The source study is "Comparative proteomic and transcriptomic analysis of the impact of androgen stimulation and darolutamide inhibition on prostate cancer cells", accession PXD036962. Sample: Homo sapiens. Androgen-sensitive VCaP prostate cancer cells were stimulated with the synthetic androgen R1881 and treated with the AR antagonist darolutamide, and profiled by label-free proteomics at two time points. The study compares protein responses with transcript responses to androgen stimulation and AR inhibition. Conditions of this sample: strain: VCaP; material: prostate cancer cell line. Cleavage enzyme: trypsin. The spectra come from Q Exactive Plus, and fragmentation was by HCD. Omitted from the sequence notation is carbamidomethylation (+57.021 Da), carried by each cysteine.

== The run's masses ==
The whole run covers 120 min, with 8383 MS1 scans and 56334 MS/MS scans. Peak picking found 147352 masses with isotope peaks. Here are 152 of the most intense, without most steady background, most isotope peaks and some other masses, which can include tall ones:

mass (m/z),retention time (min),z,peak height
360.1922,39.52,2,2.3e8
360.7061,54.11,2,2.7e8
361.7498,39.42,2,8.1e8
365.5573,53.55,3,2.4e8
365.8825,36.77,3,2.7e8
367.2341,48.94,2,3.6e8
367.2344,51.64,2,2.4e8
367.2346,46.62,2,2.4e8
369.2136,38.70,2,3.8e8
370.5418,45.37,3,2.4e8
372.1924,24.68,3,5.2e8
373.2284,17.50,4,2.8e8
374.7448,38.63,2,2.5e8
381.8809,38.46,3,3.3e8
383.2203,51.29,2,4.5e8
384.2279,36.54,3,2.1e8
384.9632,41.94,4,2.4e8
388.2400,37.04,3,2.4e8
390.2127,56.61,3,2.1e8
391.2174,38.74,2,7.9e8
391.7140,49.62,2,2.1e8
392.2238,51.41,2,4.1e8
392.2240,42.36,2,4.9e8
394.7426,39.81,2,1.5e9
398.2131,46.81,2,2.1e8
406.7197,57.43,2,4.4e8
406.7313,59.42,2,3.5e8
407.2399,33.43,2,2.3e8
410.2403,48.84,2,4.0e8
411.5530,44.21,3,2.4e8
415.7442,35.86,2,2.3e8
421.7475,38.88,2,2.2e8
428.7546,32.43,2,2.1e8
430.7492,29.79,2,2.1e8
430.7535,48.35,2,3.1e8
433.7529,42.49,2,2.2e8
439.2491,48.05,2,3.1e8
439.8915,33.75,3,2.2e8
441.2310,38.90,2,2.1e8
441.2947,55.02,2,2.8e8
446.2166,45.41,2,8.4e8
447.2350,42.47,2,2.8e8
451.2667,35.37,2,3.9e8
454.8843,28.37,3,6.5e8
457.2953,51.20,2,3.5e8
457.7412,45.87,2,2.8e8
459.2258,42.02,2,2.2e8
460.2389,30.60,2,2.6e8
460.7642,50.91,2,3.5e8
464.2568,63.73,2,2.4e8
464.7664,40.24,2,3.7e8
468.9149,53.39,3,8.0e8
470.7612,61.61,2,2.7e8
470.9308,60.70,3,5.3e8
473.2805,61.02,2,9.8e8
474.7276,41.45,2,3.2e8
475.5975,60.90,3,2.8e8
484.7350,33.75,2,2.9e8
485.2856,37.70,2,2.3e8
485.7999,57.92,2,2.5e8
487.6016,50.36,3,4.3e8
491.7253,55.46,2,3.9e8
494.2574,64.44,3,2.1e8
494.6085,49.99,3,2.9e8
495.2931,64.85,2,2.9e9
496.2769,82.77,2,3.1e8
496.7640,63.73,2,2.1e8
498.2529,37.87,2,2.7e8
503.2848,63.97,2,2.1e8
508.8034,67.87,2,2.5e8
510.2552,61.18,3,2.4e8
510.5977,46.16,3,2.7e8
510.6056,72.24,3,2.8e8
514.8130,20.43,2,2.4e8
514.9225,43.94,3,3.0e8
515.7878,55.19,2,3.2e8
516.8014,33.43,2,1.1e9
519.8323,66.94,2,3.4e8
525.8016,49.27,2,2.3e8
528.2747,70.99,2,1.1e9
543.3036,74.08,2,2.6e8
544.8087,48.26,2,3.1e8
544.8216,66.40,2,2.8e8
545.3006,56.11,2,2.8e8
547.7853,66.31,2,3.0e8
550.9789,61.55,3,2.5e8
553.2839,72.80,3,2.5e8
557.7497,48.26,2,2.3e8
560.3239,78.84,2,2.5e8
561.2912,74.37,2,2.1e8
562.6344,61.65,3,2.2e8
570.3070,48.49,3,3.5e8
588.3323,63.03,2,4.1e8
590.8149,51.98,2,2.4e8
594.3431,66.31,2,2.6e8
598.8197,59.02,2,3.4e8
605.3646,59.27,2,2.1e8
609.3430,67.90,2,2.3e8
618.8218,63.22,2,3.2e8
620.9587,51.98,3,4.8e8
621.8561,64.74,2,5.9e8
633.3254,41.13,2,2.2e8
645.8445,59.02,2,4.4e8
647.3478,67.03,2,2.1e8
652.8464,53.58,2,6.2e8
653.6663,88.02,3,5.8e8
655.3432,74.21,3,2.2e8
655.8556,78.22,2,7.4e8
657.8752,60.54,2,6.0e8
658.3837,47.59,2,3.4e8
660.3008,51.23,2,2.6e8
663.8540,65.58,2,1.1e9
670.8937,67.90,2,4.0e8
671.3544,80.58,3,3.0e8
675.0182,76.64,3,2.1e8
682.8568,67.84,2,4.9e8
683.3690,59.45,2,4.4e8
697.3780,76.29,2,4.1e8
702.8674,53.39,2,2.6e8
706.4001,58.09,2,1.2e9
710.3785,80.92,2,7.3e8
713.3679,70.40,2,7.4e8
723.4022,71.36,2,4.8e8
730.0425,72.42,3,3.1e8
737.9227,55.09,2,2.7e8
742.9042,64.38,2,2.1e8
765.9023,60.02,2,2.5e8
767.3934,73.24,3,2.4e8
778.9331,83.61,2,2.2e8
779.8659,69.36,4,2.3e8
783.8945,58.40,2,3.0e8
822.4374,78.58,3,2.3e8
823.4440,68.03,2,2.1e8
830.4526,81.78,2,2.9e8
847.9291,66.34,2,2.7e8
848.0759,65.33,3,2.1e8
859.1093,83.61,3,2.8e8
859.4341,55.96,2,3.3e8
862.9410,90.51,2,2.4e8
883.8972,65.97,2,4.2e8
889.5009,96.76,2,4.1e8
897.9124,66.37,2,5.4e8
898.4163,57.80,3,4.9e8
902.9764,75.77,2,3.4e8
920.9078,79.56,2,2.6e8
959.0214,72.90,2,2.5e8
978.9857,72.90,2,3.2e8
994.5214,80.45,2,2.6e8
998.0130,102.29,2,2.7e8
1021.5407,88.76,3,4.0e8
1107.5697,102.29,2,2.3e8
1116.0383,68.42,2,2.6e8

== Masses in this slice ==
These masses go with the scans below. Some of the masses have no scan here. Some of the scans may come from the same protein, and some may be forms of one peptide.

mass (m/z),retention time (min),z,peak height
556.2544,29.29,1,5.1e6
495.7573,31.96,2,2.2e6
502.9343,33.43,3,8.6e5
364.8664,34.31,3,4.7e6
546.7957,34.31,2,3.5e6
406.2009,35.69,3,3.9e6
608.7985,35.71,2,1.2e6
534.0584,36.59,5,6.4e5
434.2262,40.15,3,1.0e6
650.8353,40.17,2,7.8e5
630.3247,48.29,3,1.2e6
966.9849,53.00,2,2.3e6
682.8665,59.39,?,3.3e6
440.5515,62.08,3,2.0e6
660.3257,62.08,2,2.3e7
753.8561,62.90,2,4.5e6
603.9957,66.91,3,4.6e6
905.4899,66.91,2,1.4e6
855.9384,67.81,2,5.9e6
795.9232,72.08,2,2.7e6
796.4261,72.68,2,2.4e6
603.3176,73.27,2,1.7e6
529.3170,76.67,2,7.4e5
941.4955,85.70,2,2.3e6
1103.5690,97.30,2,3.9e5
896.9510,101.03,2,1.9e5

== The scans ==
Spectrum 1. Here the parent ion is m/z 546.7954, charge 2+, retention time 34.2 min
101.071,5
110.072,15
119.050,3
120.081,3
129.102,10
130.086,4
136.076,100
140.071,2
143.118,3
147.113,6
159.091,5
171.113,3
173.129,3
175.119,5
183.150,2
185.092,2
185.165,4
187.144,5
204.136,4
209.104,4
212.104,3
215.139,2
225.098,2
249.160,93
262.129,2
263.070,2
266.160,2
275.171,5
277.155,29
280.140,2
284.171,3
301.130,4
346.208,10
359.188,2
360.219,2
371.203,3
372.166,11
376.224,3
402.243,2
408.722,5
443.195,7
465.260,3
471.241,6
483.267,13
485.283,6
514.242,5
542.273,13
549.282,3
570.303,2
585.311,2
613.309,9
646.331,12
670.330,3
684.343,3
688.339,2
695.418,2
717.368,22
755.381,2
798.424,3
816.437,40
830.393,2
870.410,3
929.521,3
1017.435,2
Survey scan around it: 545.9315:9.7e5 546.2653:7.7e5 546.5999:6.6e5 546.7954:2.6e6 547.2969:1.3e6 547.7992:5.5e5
Putative peptide: YIVAYHAAGK
Estimated probability: 0.99
Could also be: none found
Fragment assignments: imm(H) at 110.072, y1-H2O+ at 129.102, y1-NH3+ at 130.086, imm(Y) at 136.076, VA-CO internal at 143.118, y1+ at 147.113, VA internal at 171.113, y2+ at 204.136, HA internal at 209.104, a2+ at 249.160, y3+ at 275.171, b2+ at 277.155, HAA internal at 280.140, YH internal at 301.130, y4+ at 346.208, y7++ at 359.188, AYH internal at 372.166, b3+ at 376.224, y8++ at 408.722, y9++ at 465.260, y5+ at 483.267, y6+ at 646.331, y7+ at 717.368, y8+ at 816.437, y9+ at 929.521

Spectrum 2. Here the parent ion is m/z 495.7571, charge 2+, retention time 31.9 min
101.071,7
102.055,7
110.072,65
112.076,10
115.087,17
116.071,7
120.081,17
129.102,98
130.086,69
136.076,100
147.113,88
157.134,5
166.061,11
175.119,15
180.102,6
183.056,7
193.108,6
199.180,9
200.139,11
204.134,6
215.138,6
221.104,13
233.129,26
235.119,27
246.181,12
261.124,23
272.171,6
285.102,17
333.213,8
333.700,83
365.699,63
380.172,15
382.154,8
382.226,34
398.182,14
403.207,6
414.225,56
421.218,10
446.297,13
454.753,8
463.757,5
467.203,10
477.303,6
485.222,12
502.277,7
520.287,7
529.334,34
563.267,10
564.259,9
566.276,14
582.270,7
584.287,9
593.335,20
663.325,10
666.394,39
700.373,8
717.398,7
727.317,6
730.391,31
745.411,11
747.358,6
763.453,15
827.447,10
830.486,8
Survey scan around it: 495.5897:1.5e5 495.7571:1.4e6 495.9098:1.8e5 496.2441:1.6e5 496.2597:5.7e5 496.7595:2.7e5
Putative peptide: YPHM(ox)LSVK
Estimated probability: 0.99
Could also be: none found
Fragment assignments: imm(H) at 110.072, y1-H2O+ at 129.102, y1-NH3+ at 130.086, imm(Y) at 136.076, y1+ at 147.113, y4-NH3++ at 215.138, a2+ at 233.129, PH internal at 235.119, y2+ at 246.181, b2+ at 261.124, HM(ox) internal at 285.102, y3+ at 333.213, y6-CH4SO++ at 333.700, y6++ at 365.699, b3-H2O+ at 380.172, PHM(ox) internal at 382.154, y7-CH4SO++ at 382.226, b3+ at 398.182, y7++ at 414.225, y4+ at 446.297, p-CH4SO++ at 463.757, y5-CH4SO+ at 529.334, PHM(ox)LS internal at 582.270, y5+ at 593.335, y6-CH4SO+ at 666.394, b6-H2O+ at 727.317, y6+ at 730.391, y7+ at 827.447

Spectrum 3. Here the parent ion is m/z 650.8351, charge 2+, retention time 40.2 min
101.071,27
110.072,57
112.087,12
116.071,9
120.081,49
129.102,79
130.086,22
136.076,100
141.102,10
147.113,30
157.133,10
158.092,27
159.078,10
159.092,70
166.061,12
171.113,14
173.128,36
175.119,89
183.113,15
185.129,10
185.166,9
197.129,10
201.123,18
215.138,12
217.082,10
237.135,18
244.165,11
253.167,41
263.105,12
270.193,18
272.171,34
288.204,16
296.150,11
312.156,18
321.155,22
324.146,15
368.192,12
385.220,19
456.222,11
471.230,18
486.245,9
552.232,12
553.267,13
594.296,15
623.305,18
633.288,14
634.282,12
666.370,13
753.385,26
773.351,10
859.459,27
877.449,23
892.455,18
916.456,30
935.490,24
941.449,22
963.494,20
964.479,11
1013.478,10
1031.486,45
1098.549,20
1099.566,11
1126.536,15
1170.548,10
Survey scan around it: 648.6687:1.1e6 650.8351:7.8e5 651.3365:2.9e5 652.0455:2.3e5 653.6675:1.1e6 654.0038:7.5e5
Putative peptide: IRDYSLSGAYR
Estimated probability: 0.99
Could also be: none found
Fragment assignments: imm(R-NH3) at 112.087, imm(Y) at 136.076, y1-NH3+ at 158.092, y1+ at 175.119, b2-NH3+ at 253.167, b2+ at 270.193, y2-NH3+ at 321.155, b3-NH3+ at 368.192, b3+ at 385.220, y5+ at 553.267, y10++ at 594.296, y7+ at 753.385, b8+ at 892.455, y8+ at 916.456, a9+ at 935.490, b9+ at 963.494, y9-H2O+ at 1013.478, y9+ at 1031.486, y10-NH3+ at 1170.548

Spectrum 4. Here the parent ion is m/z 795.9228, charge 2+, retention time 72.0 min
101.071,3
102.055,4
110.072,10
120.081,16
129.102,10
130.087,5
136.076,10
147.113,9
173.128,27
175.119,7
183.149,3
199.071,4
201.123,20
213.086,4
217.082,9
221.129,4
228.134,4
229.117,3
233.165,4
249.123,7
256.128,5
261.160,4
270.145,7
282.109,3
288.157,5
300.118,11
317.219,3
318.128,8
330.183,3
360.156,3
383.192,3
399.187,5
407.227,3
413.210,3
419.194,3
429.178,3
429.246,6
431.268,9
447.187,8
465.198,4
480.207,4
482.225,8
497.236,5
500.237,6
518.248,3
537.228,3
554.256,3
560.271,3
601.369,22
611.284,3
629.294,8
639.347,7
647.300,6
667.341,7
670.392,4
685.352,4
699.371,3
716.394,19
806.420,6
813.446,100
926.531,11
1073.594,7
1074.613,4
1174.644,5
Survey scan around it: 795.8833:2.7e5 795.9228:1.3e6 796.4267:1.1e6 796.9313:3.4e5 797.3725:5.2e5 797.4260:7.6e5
Putative peptide: SLSETFLPN(deam)GINGIK
Estimated probability: 0.99
Could also be: none found
Fragment assignments: imm(E) at 102.055, imm(F) at 120.081, y1-H2O+ at 129.102, y1-NH3+ at 130.087, y1+ at 147.113, a2+ at 173.128, SE-H2O internal at 199.071, b2+ at 201.123, PN(deam) internal at 213.086, SE internal at 217.082, TF-CO internal at 221.129, IN internal at 228.134, FL-CO internal at 233.165, TF internal at 249.123, FL internal at 261.160, b3-H2O+ at 270.145, b3+ at 288.157, SET-H2O internal at 300.118, y3+ at 317.219, SET internal at 318.128, LPN(deam)G internal at 383.192, b4-H2O+ at 399.187, y8++ at 407.227, y4+ at 431.268, SETF internal at 465.198, PN(deam)GIN internal at 497.236, b5-H2O+ at 500.237, b5+ at 518.248, PN(deam)GING internal at 554.256, y6+ at 601.369, b6-H2O+ at 647.300, y7-NH3+ at 699.371, y7+ at 716.394, y8+ at 813.446, y9+ at 926.531, y10+ at 1073.594, y11+ at 1174.644

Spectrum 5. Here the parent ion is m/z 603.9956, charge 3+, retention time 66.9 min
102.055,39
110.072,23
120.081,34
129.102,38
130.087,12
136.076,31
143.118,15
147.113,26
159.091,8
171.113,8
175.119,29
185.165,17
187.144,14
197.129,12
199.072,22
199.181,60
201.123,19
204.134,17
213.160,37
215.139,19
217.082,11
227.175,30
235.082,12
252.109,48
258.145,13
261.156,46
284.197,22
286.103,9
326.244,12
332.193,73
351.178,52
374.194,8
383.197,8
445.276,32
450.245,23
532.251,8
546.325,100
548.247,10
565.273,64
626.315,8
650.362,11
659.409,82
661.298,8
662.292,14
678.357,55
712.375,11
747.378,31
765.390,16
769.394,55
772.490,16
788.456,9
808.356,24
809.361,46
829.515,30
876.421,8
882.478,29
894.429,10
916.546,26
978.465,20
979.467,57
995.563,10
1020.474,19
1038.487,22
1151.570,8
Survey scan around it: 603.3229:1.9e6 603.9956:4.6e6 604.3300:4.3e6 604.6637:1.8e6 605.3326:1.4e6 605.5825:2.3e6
Putative peptide: NHVVDISESGLITIAGGK
Estimated probability: 0.99
Could also be: none found
Fragment assignments: imm(E) at 102.055, imm(H) at 110.072, y1-H2O+ at 129.102, y1-NH3+ at 130.087, GL-CO internal at 143.118, y1+ at 147.113, GL internal at 171.113, IT-CO internal at 187.144, IT-H2O internal at 197.129, SE-H2O internal at 199.072, IS internal at 201.123, y2+ at 204.134, IT internal at 215.139, SE internal at 217.082, b2-NH3+ at 235.082, b2+ at 252.109, SGL internal at 258.145, y3+ at 261.156, y4+ at 332.193, b3+ at 351.178, b7-H2O++ at 374.194, b7++ at 383.197, y5+ at 445.276, b4+ at 450.245, y6+ at 546.325, b5-NH3+ at 548.247, b5+ at 565.273, a6+ at 650.362, y7+ at 659.409, b6+ at 678.357, b7-H2O+ at 747.378, b7+ at 765.390, y8+ at 772.490, y9+ at 829.515, b8-H2O+ at 876.421, b8+ at 894.429, y10+ at 916.546, b10-H2O+ at 1020.474, b10+ at 1038.487, b11+ at 1151.570
Likely also present: LLGIFENQDR (2+), giving y1+ at 175.119, b2+ at 227.175, b3+ at 284.197, y4+ at 532.251, y6+ at 808.356, y8+ at 978.465

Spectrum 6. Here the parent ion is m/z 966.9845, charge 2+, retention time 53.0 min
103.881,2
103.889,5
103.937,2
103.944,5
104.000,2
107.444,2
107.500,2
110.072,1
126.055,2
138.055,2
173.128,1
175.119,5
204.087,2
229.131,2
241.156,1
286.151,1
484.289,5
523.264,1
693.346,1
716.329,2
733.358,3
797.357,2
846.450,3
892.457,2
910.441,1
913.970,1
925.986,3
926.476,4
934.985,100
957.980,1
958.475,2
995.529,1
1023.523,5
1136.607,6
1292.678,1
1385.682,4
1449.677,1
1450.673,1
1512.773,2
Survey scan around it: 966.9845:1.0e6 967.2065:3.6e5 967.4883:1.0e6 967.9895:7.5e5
Putative peptide: (fo)-VLSRPNAQELPSM(ox)YQR
Estimated probability: 0.35
Could also be: other (0.65)
Fragment assignments: y1+ at 175.119, b2+ at 241.156, y2-NH3+ at 286.151, b4+ at 484.289, y6-CH4SO+ at 733.358, y6+ at 797.357, y7-CH4SO+ at 846.450, y7+ at 910.441, p-CH4SO++ at 934.985, p-H2O++ at 957.980, p-NH3++ at 958.475, a9+ at 995.529, b9+ at 1023.523, b10+ at 1136.607, y12-CH4SO+ at 1385.682, y12+ at 1449.677, y12+ M+1 at 1450.673

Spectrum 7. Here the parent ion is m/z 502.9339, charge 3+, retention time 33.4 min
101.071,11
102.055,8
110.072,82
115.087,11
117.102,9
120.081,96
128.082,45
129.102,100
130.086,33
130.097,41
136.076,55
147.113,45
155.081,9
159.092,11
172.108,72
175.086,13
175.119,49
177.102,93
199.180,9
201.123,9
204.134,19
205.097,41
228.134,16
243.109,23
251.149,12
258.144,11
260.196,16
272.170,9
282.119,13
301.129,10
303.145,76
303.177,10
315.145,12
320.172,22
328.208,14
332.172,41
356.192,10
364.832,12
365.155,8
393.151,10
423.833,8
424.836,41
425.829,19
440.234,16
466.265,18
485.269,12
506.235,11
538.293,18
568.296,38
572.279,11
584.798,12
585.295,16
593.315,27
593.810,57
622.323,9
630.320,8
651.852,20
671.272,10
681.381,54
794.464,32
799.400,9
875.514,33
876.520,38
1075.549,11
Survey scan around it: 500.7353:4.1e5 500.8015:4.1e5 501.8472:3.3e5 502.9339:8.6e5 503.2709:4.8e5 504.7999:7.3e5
Putative peptide: GFVQGSHLIQHQR
Estimated probability: 0.99
Could also be: none found
Fragment assignments: imm(Q) at 101.071, imm(H) at 110.072, imm(F) at 120.081, y1+ at 175.119, a2+ at 177.102, b2+ at 205.097, GSH internal at 282.119, y2+ at 303.177, y3+ at 440.234, y7++ at 466.265, y9++ at 538.293, y4+ at 568.296, y10-H2O++ at 593.315, b11-H2O++ at 593.810, y11++ at 651.852, y5+ at 681.381, y6+ at 794.464

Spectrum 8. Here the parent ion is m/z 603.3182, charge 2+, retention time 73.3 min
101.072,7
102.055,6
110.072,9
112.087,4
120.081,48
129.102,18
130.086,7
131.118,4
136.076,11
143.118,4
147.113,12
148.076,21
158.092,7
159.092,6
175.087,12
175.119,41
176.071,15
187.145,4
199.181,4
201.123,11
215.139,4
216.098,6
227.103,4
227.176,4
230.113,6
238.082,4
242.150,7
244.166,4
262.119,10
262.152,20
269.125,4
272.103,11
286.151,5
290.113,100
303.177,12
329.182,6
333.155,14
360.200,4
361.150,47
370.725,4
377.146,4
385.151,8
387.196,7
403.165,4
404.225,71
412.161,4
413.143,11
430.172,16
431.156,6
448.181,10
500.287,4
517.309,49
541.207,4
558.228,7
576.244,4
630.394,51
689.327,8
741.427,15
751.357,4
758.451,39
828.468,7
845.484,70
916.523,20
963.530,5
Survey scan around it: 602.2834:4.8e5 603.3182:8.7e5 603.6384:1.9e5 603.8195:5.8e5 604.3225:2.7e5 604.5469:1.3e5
Putative peptide: (fo)-FNASQLITQR
Estimated probability: 0.90
Could also be: none found
Fragment assignments: imm(Q) at 101.072, imm(R-NH3) at 112.087, imm(F) at 120.081, a1+ at 148.076, y1-NH3+ at 158.092, y1+ at 175.119, b1+ at 176.071, IT-CO internal at 187.145, LI-CO internal at 199.181, IT internal at 215.139, SQ internal at 216.098, LI internal at 227.176, TQ internal at 230.113, QL internal at 242.150, a2+ at 262.119, b2-H2O+ at 272.103, y2-NH3+ at 286.151, b2+ at 290.113, y2+ at 303.177, SQL internal at 329.182, a3+ at 333.155, b3+ at 361.150, y6-H2O++ at 370.725, y3-NH3+ at 387.196, y3+ at 404.225, b4-H2O+ at 430.172, b4-NH3+ at 431.156, b4+ at 448.181, y4-NH3+ at 500.287, y4+ at 517.309, b5-H2O+ at 558.228, b5+ at 576.244, y5+ at 630.394, b6+ at 689.327, y6-NH3+ at 741.427, y6+ at 758.451, y7+ at 845.484, y8+ at 916.523

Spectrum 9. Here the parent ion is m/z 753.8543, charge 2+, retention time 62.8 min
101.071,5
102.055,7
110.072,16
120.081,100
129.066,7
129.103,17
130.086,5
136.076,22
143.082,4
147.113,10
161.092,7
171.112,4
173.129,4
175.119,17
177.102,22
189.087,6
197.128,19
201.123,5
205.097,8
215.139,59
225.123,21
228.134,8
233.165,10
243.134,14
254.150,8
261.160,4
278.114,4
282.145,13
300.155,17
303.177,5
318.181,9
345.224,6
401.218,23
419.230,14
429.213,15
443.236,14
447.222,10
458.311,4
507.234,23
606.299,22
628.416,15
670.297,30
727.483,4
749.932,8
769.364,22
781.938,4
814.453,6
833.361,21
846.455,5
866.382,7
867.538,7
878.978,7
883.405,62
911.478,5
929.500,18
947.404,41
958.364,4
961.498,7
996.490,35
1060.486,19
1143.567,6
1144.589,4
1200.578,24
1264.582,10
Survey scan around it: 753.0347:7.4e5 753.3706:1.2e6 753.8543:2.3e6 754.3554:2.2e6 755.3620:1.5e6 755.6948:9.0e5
Putative peptide: EIGFINYYGM(ox)QR
Estimated probability: 0.99
Could also be: none found
Fragment assignments: imm(Q) at 101.071, a1+ at 102.055, imm(F) at 120.081, imm(Y) at 136.076, IG internal at 171.112, y1+ at 175.119, GF-CO internal at 177.102, GF internal at 205.097, a2+ at 215.139, b2-H2O+ at 225.123, IN internal at 228.134, FI-CO internal at 233.165, b2+ at 243.134, FI internal at 261.160, NY internal at 278.114, b3-H2O+ at 282.145, b3+ at 300.155, y2+ at 303.177, IGF internal at 318.181, a4+ at 419.230, b4-H2O+ at 429.213, y4-CH4SO+ at 443.236, b4+ at 447.222, y4+ at 507.234, y5-CH4SO+ at 606.299, y5+ at 670.297, y6-CH4SO+ at 769.364, y6+ at 833.361, y7-CH4SO+ at 883.405, y7+ at 947.404, y8-CH4SO+ at 996.490, y8+ at 1060.486, y10-CH4SO+ at 1200.578, y10+ at 1264.582

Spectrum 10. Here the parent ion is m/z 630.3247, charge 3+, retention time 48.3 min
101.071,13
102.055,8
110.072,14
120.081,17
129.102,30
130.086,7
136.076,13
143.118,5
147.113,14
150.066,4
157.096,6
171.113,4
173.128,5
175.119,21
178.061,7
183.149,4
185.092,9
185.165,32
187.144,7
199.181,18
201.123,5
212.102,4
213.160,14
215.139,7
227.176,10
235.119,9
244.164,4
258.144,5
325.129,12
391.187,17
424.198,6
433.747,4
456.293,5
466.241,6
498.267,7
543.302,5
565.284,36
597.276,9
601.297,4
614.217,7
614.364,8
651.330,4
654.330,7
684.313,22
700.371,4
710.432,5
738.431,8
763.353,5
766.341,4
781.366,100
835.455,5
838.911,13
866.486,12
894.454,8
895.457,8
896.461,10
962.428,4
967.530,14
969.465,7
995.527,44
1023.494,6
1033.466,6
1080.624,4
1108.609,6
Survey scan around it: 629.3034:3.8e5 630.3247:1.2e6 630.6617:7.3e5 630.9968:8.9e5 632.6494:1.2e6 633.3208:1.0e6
Putative peptide: VLSRPNAQELPSMYQR
Estimated probability: 0.90
Could also be: none found
Fragment assignments: imm(Q) at 101.071, imm(E) at 102.055, imm(Y) at 136.076, PS-CO internal at 157.096, LS-CO internal at 173.128, y1+ at 175.119, PS internal at 185.092, a2+ at 185.165, LS internal at 201.123, PN internal at 212.102, b2+ at 213.160, y6++ at 391.187, b8++ at 433.747, b4+ at 456.293, y3+ at 466.241, b9++ at 498.267, y4+ at 597.276, y5+ at 684.313, a7+ at 710.432, b7+ at 738.431, y6-H2O+ at 763.353, y6+ at 781.366, y14++ at 838.911, b8+ at 866.486, y7+ at 894.454, y15++ at 895.457, a9+ at 967.530, b9+ at 995.527, y8+ at 1023.494, b10+ at 1108.609

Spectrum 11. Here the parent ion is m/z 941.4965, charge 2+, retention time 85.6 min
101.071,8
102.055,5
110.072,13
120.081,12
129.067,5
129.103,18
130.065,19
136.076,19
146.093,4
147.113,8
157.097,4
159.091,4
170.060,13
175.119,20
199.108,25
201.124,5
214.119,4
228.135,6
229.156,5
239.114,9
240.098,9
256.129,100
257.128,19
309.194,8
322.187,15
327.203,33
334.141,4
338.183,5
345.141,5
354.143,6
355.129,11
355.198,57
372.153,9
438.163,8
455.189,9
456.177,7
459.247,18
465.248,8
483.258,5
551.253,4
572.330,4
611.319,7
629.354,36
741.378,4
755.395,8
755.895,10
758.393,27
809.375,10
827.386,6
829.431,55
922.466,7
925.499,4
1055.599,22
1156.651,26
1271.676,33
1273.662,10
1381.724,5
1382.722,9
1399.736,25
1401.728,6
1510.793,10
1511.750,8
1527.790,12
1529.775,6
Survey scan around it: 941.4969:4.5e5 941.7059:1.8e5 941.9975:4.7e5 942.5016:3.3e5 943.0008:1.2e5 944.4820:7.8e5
Putative peptide: (fo)-IGGVQQDTILAEGLHFR
Estimated probability: 0.90
Could also be: none found
Fragment assignments: imm(Q) at 101.071, imm(E) at 102.055, imm(H) at 110.072, imm(F) at 120.081, GV-CO internal at 129.103, GV internal at 157.097, y1+ at 175.119, b2+ at 199.108, GGV internal at 214.119, a3+ at 228.135, b3+ at 256.129, y2+ at 322.187, a4+ at 327.203, QDT internal at 345.141, b4+ at 355.198, QQD internal at 372.153, y3+ at 459.247, b5-H2O+ at 465.248, b5+ at 483.258, y4+ at 572.330, b6+ at 611.319, y5+ at 629.354, y13-H2O++ at 755.395, y13-H2O++ M+1 at 755.895, y6+ at 758.393, b8-H2O+ at 809.375, b8+ at 827.386, y7+ at 829.431, b9-H2O+ at 922.466, y9+ at 1055.599, y10+ at 1156.651, y11+ at 1271.676, y12-H2O+ at 1381.724, y12+ at 1399.736, y13+ at 1527.790

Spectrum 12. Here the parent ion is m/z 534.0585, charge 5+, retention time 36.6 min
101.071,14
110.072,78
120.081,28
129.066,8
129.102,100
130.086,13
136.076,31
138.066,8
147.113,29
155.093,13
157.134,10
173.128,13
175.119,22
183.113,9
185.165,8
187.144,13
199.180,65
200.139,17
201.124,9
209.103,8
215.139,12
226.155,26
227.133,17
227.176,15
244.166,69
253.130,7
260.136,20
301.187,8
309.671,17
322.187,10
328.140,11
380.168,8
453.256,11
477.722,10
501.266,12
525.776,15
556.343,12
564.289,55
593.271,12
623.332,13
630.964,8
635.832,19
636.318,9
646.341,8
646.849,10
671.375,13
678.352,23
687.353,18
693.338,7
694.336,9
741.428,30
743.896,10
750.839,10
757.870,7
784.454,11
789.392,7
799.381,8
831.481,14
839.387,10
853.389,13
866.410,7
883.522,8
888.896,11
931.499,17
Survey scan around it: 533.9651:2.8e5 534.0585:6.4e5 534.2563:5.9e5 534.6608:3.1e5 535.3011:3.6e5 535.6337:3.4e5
Putative peptide: LAHGGQVNLDM(ox)EDHRDEDFVKPK
Estimated probability: 0.90
Could also be: none found
Fragment assignments: imm(Q) at 101.071, imm(H) at 110.072, imm(F) at 120.081, y1-H2O+ at 129.102, y1-NH3+ at 130.086, y1+ at 147.113, a2+ at 157.134, y2-H2O+ at 226.155, y2+ at 244.166, y5-NH3++ at 301.187, b3+ at 322.187, HGGQ internal at 380.168, b6+ at 564.289, y10++ at 635.832, y11++ at 693.338, y12++ at 757.870, y14++ at 888.896

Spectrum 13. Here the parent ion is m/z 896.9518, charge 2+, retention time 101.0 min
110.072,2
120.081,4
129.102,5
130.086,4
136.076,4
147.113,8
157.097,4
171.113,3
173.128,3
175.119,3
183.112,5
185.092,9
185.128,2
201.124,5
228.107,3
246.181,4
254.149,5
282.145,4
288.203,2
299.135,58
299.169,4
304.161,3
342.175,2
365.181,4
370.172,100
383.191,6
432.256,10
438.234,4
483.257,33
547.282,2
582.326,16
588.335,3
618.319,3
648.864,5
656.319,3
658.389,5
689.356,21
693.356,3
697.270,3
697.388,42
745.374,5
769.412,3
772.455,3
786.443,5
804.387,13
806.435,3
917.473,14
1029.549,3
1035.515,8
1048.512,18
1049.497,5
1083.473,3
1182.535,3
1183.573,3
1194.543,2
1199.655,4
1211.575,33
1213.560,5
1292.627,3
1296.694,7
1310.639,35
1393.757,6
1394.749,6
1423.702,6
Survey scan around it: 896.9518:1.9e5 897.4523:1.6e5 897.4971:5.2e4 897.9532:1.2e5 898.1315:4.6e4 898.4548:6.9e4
Putative peptide: (fo)-GVNAIVYMIDAADREK
Estimated probability: 0.90
Could also be: none found
Fragment assignments: y1-H2O+ at 129.102, y1-NH3+ at 130.086, imm(Y) at 136.076, y1+ at 147.113, a2+ at 157.097, b2+ at 185.092, AI internal at 185.128, b3+ at 299.135, NAI internal at 299.169, a4+ at 342.175, b4+ at 370.172, y3+ at 432.256, b5+ at 483.257, y4+ at 547.282, b6+ at 582.326, y5+ at 618.319, y6+ at 689.356, y7+ at 804.387, y8+ at 917.473, y9+ at 1048.512, y10-NH3+ at 1194.543, y10+ at 1211.575, y11-H2O+ at 1292.627, y11+ at 1310.639

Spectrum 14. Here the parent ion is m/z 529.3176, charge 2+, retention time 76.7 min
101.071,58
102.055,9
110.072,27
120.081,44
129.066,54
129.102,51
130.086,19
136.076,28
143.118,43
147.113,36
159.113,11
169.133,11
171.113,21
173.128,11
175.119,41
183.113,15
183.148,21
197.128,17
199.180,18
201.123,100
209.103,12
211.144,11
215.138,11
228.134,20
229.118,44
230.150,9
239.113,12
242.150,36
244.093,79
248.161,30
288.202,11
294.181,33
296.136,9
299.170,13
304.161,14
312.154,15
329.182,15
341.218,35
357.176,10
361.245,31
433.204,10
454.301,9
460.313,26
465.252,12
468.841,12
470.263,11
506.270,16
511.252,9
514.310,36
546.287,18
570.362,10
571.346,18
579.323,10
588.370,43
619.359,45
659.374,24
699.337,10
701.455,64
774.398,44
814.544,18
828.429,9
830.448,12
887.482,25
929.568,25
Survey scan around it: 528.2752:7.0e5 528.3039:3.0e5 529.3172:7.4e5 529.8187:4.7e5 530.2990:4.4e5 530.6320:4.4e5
Putative peptide: GADLLQVLTK
Estimated probability: 0.99
Could also be: none found
Fragment assignments: a2+ at 101.071, b2+ at 129.066, y1-H2O+ at 129.102, y1-NH3+ at 130.086, y1+ at 147.113, y2-H2O+ at 230.150, b3+ at 244.093, y2+ at 248.161, a4+ at 329.182, LQV internal at 341.218, b4+ at 357.176, y3+ at 361.245, LLQV internal at 454.301, y4+ at 460.313, b5+ at 470.263, y5-H2O+ at 570.362, y5-NH3+ at 571.346, y5+ at 588.370, y6+ at 701.455, y7+ at 814.544, y8+ at 929.568

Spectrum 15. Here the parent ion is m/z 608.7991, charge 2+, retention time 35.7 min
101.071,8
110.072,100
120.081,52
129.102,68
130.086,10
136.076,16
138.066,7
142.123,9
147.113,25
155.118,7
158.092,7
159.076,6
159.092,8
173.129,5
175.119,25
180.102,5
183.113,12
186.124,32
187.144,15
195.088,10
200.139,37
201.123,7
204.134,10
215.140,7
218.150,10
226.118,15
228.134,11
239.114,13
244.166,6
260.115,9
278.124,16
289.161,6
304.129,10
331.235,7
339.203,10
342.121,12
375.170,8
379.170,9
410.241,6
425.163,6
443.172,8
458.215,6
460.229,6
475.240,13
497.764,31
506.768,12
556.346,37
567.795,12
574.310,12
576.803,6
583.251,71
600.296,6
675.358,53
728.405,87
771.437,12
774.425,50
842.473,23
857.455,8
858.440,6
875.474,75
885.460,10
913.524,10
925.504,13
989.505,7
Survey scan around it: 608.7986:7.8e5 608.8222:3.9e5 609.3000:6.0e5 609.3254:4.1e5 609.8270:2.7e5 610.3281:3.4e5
Putative peptide: M(ox)GHTVTVWNR
Estimated probability: 0.99
Could also be: none found
Fragment assignments: imm(H) at 110.072, y1-NH3+ at 158.092, imm(W) at 159.092, y1+ at 175.119, b3-CH4SO+ at 278.124, y2+ at 289.161, b3+ at 342.121, b4-CH4SO+ at 379.170, b4-H2O+ at 425.163, b4+ at 443.172, y3-NH3+ at 458.215, y3+ at 475.240, y8-H2O++ at 497.764, y8++ at 506.768, y4+ at 574.310, p-CH4SO++ at 576.803, y5+ at 675.358, y6+ at 774.425, y7-H2O+ at 857.455, y7-NH3+ at 858.440, y7+ at 875.474

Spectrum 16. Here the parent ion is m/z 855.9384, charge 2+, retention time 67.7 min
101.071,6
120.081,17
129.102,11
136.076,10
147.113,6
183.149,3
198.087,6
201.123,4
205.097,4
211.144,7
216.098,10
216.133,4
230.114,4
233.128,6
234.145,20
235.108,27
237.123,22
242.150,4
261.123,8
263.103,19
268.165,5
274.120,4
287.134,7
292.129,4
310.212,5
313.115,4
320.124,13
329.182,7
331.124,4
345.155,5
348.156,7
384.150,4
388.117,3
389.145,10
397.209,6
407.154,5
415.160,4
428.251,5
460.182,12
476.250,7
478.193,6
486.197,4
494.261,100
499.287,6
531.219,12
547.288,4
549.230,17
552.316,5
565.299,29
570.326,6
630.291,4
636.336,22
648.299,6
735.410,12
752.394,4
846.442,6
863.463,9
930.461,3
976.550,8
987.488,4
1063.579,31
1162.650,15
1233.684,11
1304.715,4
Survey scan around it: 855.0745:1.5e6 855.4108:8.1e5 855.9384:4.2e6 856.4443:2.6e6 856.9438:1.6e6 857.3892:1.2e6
Putative peptide: DFGSAAVSLQVAAPYSK
Estimated probability: 0.99
Could also be: none found
Fragment assignments: imm(Q) at 101.071, imm(F) at 120.081, y1-H2O+ at 129.102, imm(Y) at 136.076, y1+ at 147.113, GSA-H2O internal at 198.087, SL internal at 201.123, FG internal at 205.097, GSA internal at 216.098, y2-H2O+ at 216.133, SAA internal at 230.114, PY-CO internal at 233.128, y2+ at 234.145, a2+ at 235.108, LQ internal at 242.150, PY internal at 261.123, b2+ at 263.103, GSAA internal at 287.134, a3+ at 292.129, b3+ at 320.124, SLQ internal at 329.182, PYS internal at 348.156, b4-H2O+ at 389.145, y3+ at 397.209, b4+ at 407.154, VSLQ internal at 428.251, b5-H2O+ at 460.182, y4-H2O+ at 476.250, b5+ at 478.193, y4+ at 494.261, b6-H2O+ at 531.219, y5-H2O+ at 547.288, b6+ at 549.230, y5+ at 565.299, b7-H2O+ at 630.291, y6+ at 636.336, b7+ at 648.299, y7+ at 735.410, y8-NH3+ at 846.442, y8+ at 863.463, y9+ at 976.550, y10+ at 1063.579, y11+ at 1162.650, y12+ at 1233.684, y13+ at 1304.715

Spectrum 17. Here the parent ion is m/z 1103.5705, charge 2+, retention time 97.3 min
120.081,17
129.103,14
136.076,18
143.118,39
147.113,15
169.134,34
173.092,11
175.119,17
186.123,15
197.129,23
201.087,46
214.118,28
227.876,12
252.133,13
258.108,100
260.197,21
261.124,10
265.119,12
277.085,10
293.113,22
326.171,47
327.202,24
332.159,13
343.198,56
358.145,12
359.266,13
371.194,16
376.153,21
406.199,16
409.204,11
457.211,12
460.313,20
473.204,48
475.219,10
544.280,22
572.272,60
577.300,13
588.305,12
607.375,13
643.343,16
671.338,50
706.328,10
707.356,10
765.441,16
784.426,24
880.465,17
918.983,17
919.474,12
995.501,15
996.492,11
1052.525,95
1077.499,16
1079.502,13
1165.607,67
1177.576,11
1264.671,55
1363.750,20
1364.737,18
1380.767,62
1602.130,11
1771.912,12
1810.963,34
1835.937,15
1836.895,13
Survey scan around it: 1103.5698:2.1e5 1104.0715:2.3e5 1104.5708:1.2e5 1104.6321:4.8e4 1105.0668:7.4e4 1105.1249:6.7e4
Putative peptide: AEGIPVEM(ox)VVIGDDSAFTVLK
Estimated probability: 0.99
Could also be: none found
Fragment assignments: imm(F) at 120.081, y1-H2O+ at 129.103, y1+ at 147.113, a2+ at 173.092, b2+ at 201.087, b3+ at 258.108, y2+ at 260.197, PVE internal at 326.171, a4+ at 343.198, VEM(ox)-H2O internal at 358.145, y3+ at 359.266, b4+ at 371.194, VEM(ox) internal at 376.153, y4+ at 460.313, PVEM(ox) internal at 473.204, VEM(ox)V internal at 475.219, PVEM(ox)V internal at 572.272, y5+ at 607.375, PVEM(ox)VV internal at 671.338, y7+ at 765.441, y8+ at 880.465, y9+ at 995.501, y10+ at 1052.525, y11+ at 1165.607, y12+ at 1264.671, y13+ at 1363.750, y17+ at 1835.937

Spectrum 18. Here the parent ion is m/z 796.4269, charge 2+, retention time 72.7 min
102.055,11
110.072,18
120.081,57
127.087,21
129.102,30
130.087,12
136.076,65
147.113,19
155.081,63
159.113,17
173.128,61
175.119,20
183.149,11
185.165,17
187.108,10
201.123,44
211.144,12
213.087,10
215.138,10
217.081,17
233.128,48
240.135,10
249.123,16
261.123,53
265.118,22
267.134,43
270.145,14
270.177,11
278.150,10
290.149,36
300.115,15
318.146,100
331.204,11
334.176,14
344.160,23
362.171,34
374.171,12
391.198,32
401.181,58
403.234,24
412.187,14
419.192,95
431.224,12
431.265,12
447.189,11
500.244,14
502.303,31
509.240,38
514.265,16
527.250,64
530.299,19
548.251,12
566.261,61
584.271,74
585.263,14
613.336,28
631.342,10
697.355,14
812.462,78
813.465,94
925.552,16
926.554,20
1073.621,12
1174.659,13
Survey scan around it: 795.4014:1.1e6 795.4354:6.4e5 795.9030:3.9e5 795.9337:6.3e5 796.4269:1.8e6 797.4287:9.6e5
Putative peptide: SLSETFLPNGINGIK selected as M+2
Estimated probability: 0.75
Could also be: other (0.25)
Fragment assignments: imm(E) at 102.055, imm(F) at 120.081, y1-H2O+ at 129.102, y1-NH3+ at 130.087, y1+ at 147.113, a2+ at 173.128, b2+ at 201.123, b3-H2O+ at 270.145, y4+ at 431.265, y8+ at 812.462, y8+ M+1 at 813.465, y9+ at 925.552, y9+ M+1 at 926.554

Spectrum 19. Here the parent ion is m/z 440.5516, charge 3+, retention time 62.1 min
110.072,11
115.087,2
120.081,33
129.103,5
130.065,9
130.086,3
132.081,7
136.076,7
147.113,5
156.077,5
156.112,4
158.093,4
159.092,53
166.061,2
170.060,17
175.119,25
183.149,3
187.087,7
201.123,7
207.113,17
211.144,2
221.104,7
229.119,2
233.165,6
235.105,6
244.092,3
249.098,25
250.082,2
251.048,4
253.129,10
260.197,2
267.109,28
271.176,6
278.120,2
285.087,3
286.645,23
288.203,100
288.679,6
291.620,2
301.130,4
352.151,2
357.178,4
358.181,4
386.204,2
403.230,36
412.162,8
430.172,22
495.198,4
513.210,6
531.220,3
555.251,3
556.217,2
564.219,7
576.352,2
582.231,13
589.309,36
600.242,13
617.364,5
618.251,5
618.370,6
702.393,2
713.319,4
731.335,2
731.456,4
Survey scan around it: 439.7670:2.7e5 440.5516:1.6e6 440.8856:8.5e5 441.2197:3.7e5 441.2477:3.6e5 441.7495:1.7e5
Putative peptide: EHYTSLWDLR
Estimated probability: 0.99
Could also be: none found
Fragment assignments: imm(H) at 110.072, imm(Y) at 136.076, y1-NH3+ at 158.093, imm(W) at 159.092, y1+ at 175.119, SL internal at 201.123, DL internal at 229.119, b2-H2O+ at 249.098, b2+ at 267.109, y2-NH3+ at 271.176, y4-NH3++ at 286.645, y2+ at 288.203, HY internal at 301.130, YTS internal at 352.151, y3-NH3+ at 386.204, y3+ at 403.230, b3-H2O+ at 412.162, b3+ at 430.172, b4-H2O+ at 513.210, b4+ at 531.220, y4+ at 589.309, b5-H2O+ at 600.242, b5+ at 618.251, y5+ at 702.393, b6-H2O+ at 713.319, b6+ at 731.335

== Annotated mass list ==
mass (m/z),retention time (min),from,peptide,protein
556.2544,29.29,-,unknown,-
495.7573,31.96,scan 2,YPHM(ox)LSVK,LSM2
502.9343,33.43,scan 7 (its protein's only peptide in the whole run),GFVQGSHLIQHQR,ZNF7 (rests on one peptide)
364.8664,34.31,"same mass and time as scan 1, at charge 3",YIVAYHAAGK,PUS7
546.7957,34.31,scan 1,YIVAYHAAGK,PUS7
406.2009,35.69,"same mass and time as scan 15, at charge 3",M(ox)GHTVTVWNR,GLYR1
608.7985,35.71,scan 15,M(ox)GHTVTVWNR,GLYR1
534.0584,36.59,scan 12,LAHGGQVNLDM(ox)EDHRDEDFVKPK,NSFL1C
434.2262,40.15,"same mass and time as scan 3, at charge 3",IRDYSLSGAYR,PUS7
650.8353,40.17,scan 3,IRDYSLSGAYR,PUS7
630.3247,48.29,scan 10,VLSRPNAQELPSMYQR,PHB2
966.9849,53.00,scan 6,(fo)-VLSRPNAQELPSM(ox)YQR (only a guess),"PHB2, if the peptide is right"
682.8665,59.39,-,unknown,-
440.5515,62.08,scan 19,EHYTSLWDLR,STEAP2
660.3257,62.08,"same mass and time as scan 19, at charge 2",EHYTSLWDLR,STEAP2
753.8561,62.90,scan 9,EIGFINYYGM(ox)QR,PUS7
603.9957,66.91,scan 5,NHVVDISESGLITIAGGK,GPD2
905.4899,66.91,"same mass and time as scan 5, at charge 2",NHVVDISESGLITIAGGK,GPD2
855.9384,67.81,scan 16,DFGSAAVSLQVAAPYSK,CD276
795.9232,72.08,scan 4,SLSETFLPN(deam)GINGIK,STEAP2
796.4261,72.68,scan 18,SLSETFLPNGINGIK selected as M+2 (uncertain),"STEAP2, if the peptide is right"
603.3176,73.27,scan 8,(fo)-FNASQLITQR,PHB2
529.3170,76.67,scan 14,GADLLQVLTK,TKFC
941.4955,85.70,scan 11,(fo)-IGGVQQDTILAEGLHFR,PHB2
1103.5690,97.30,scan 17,AEGIPVEM(ox)VVIGDDSAFTVLK,TKFC
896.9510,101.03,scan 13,(fo)-GVNAIVYMIDAADREK,ARL8B

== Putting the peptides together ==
- Scans 1, 3 and 9: 3 peptides of Pseudouridylate synthase 7 homolog (PUS7, Q96PZ0). These scans cover residues 230-239, 368-379 and 565-575 of its 661 residues.
- Scans 4 and 19: 2 peptides of Metalloreductase STEAP2 (STEAP2, Q8NFT2). These scans cover residues 12-26 and 96-105 of its 490 residues. Scan 18 may belong here too.
- Scans 8, 10 and 11: 3 peptides of Prohibitin-2 (PHB2, Q99623). These scans cover residues 55-71, 108-123 and 148-157 of its 299 residues. Scan 6 may belong here too.
- Scans 14 and 17: 2 peptides of Triokinase/FMN cyclase (TKFC, Q3LXA3). These scans cover residues 127-147 and 513-522 of its 575 residues.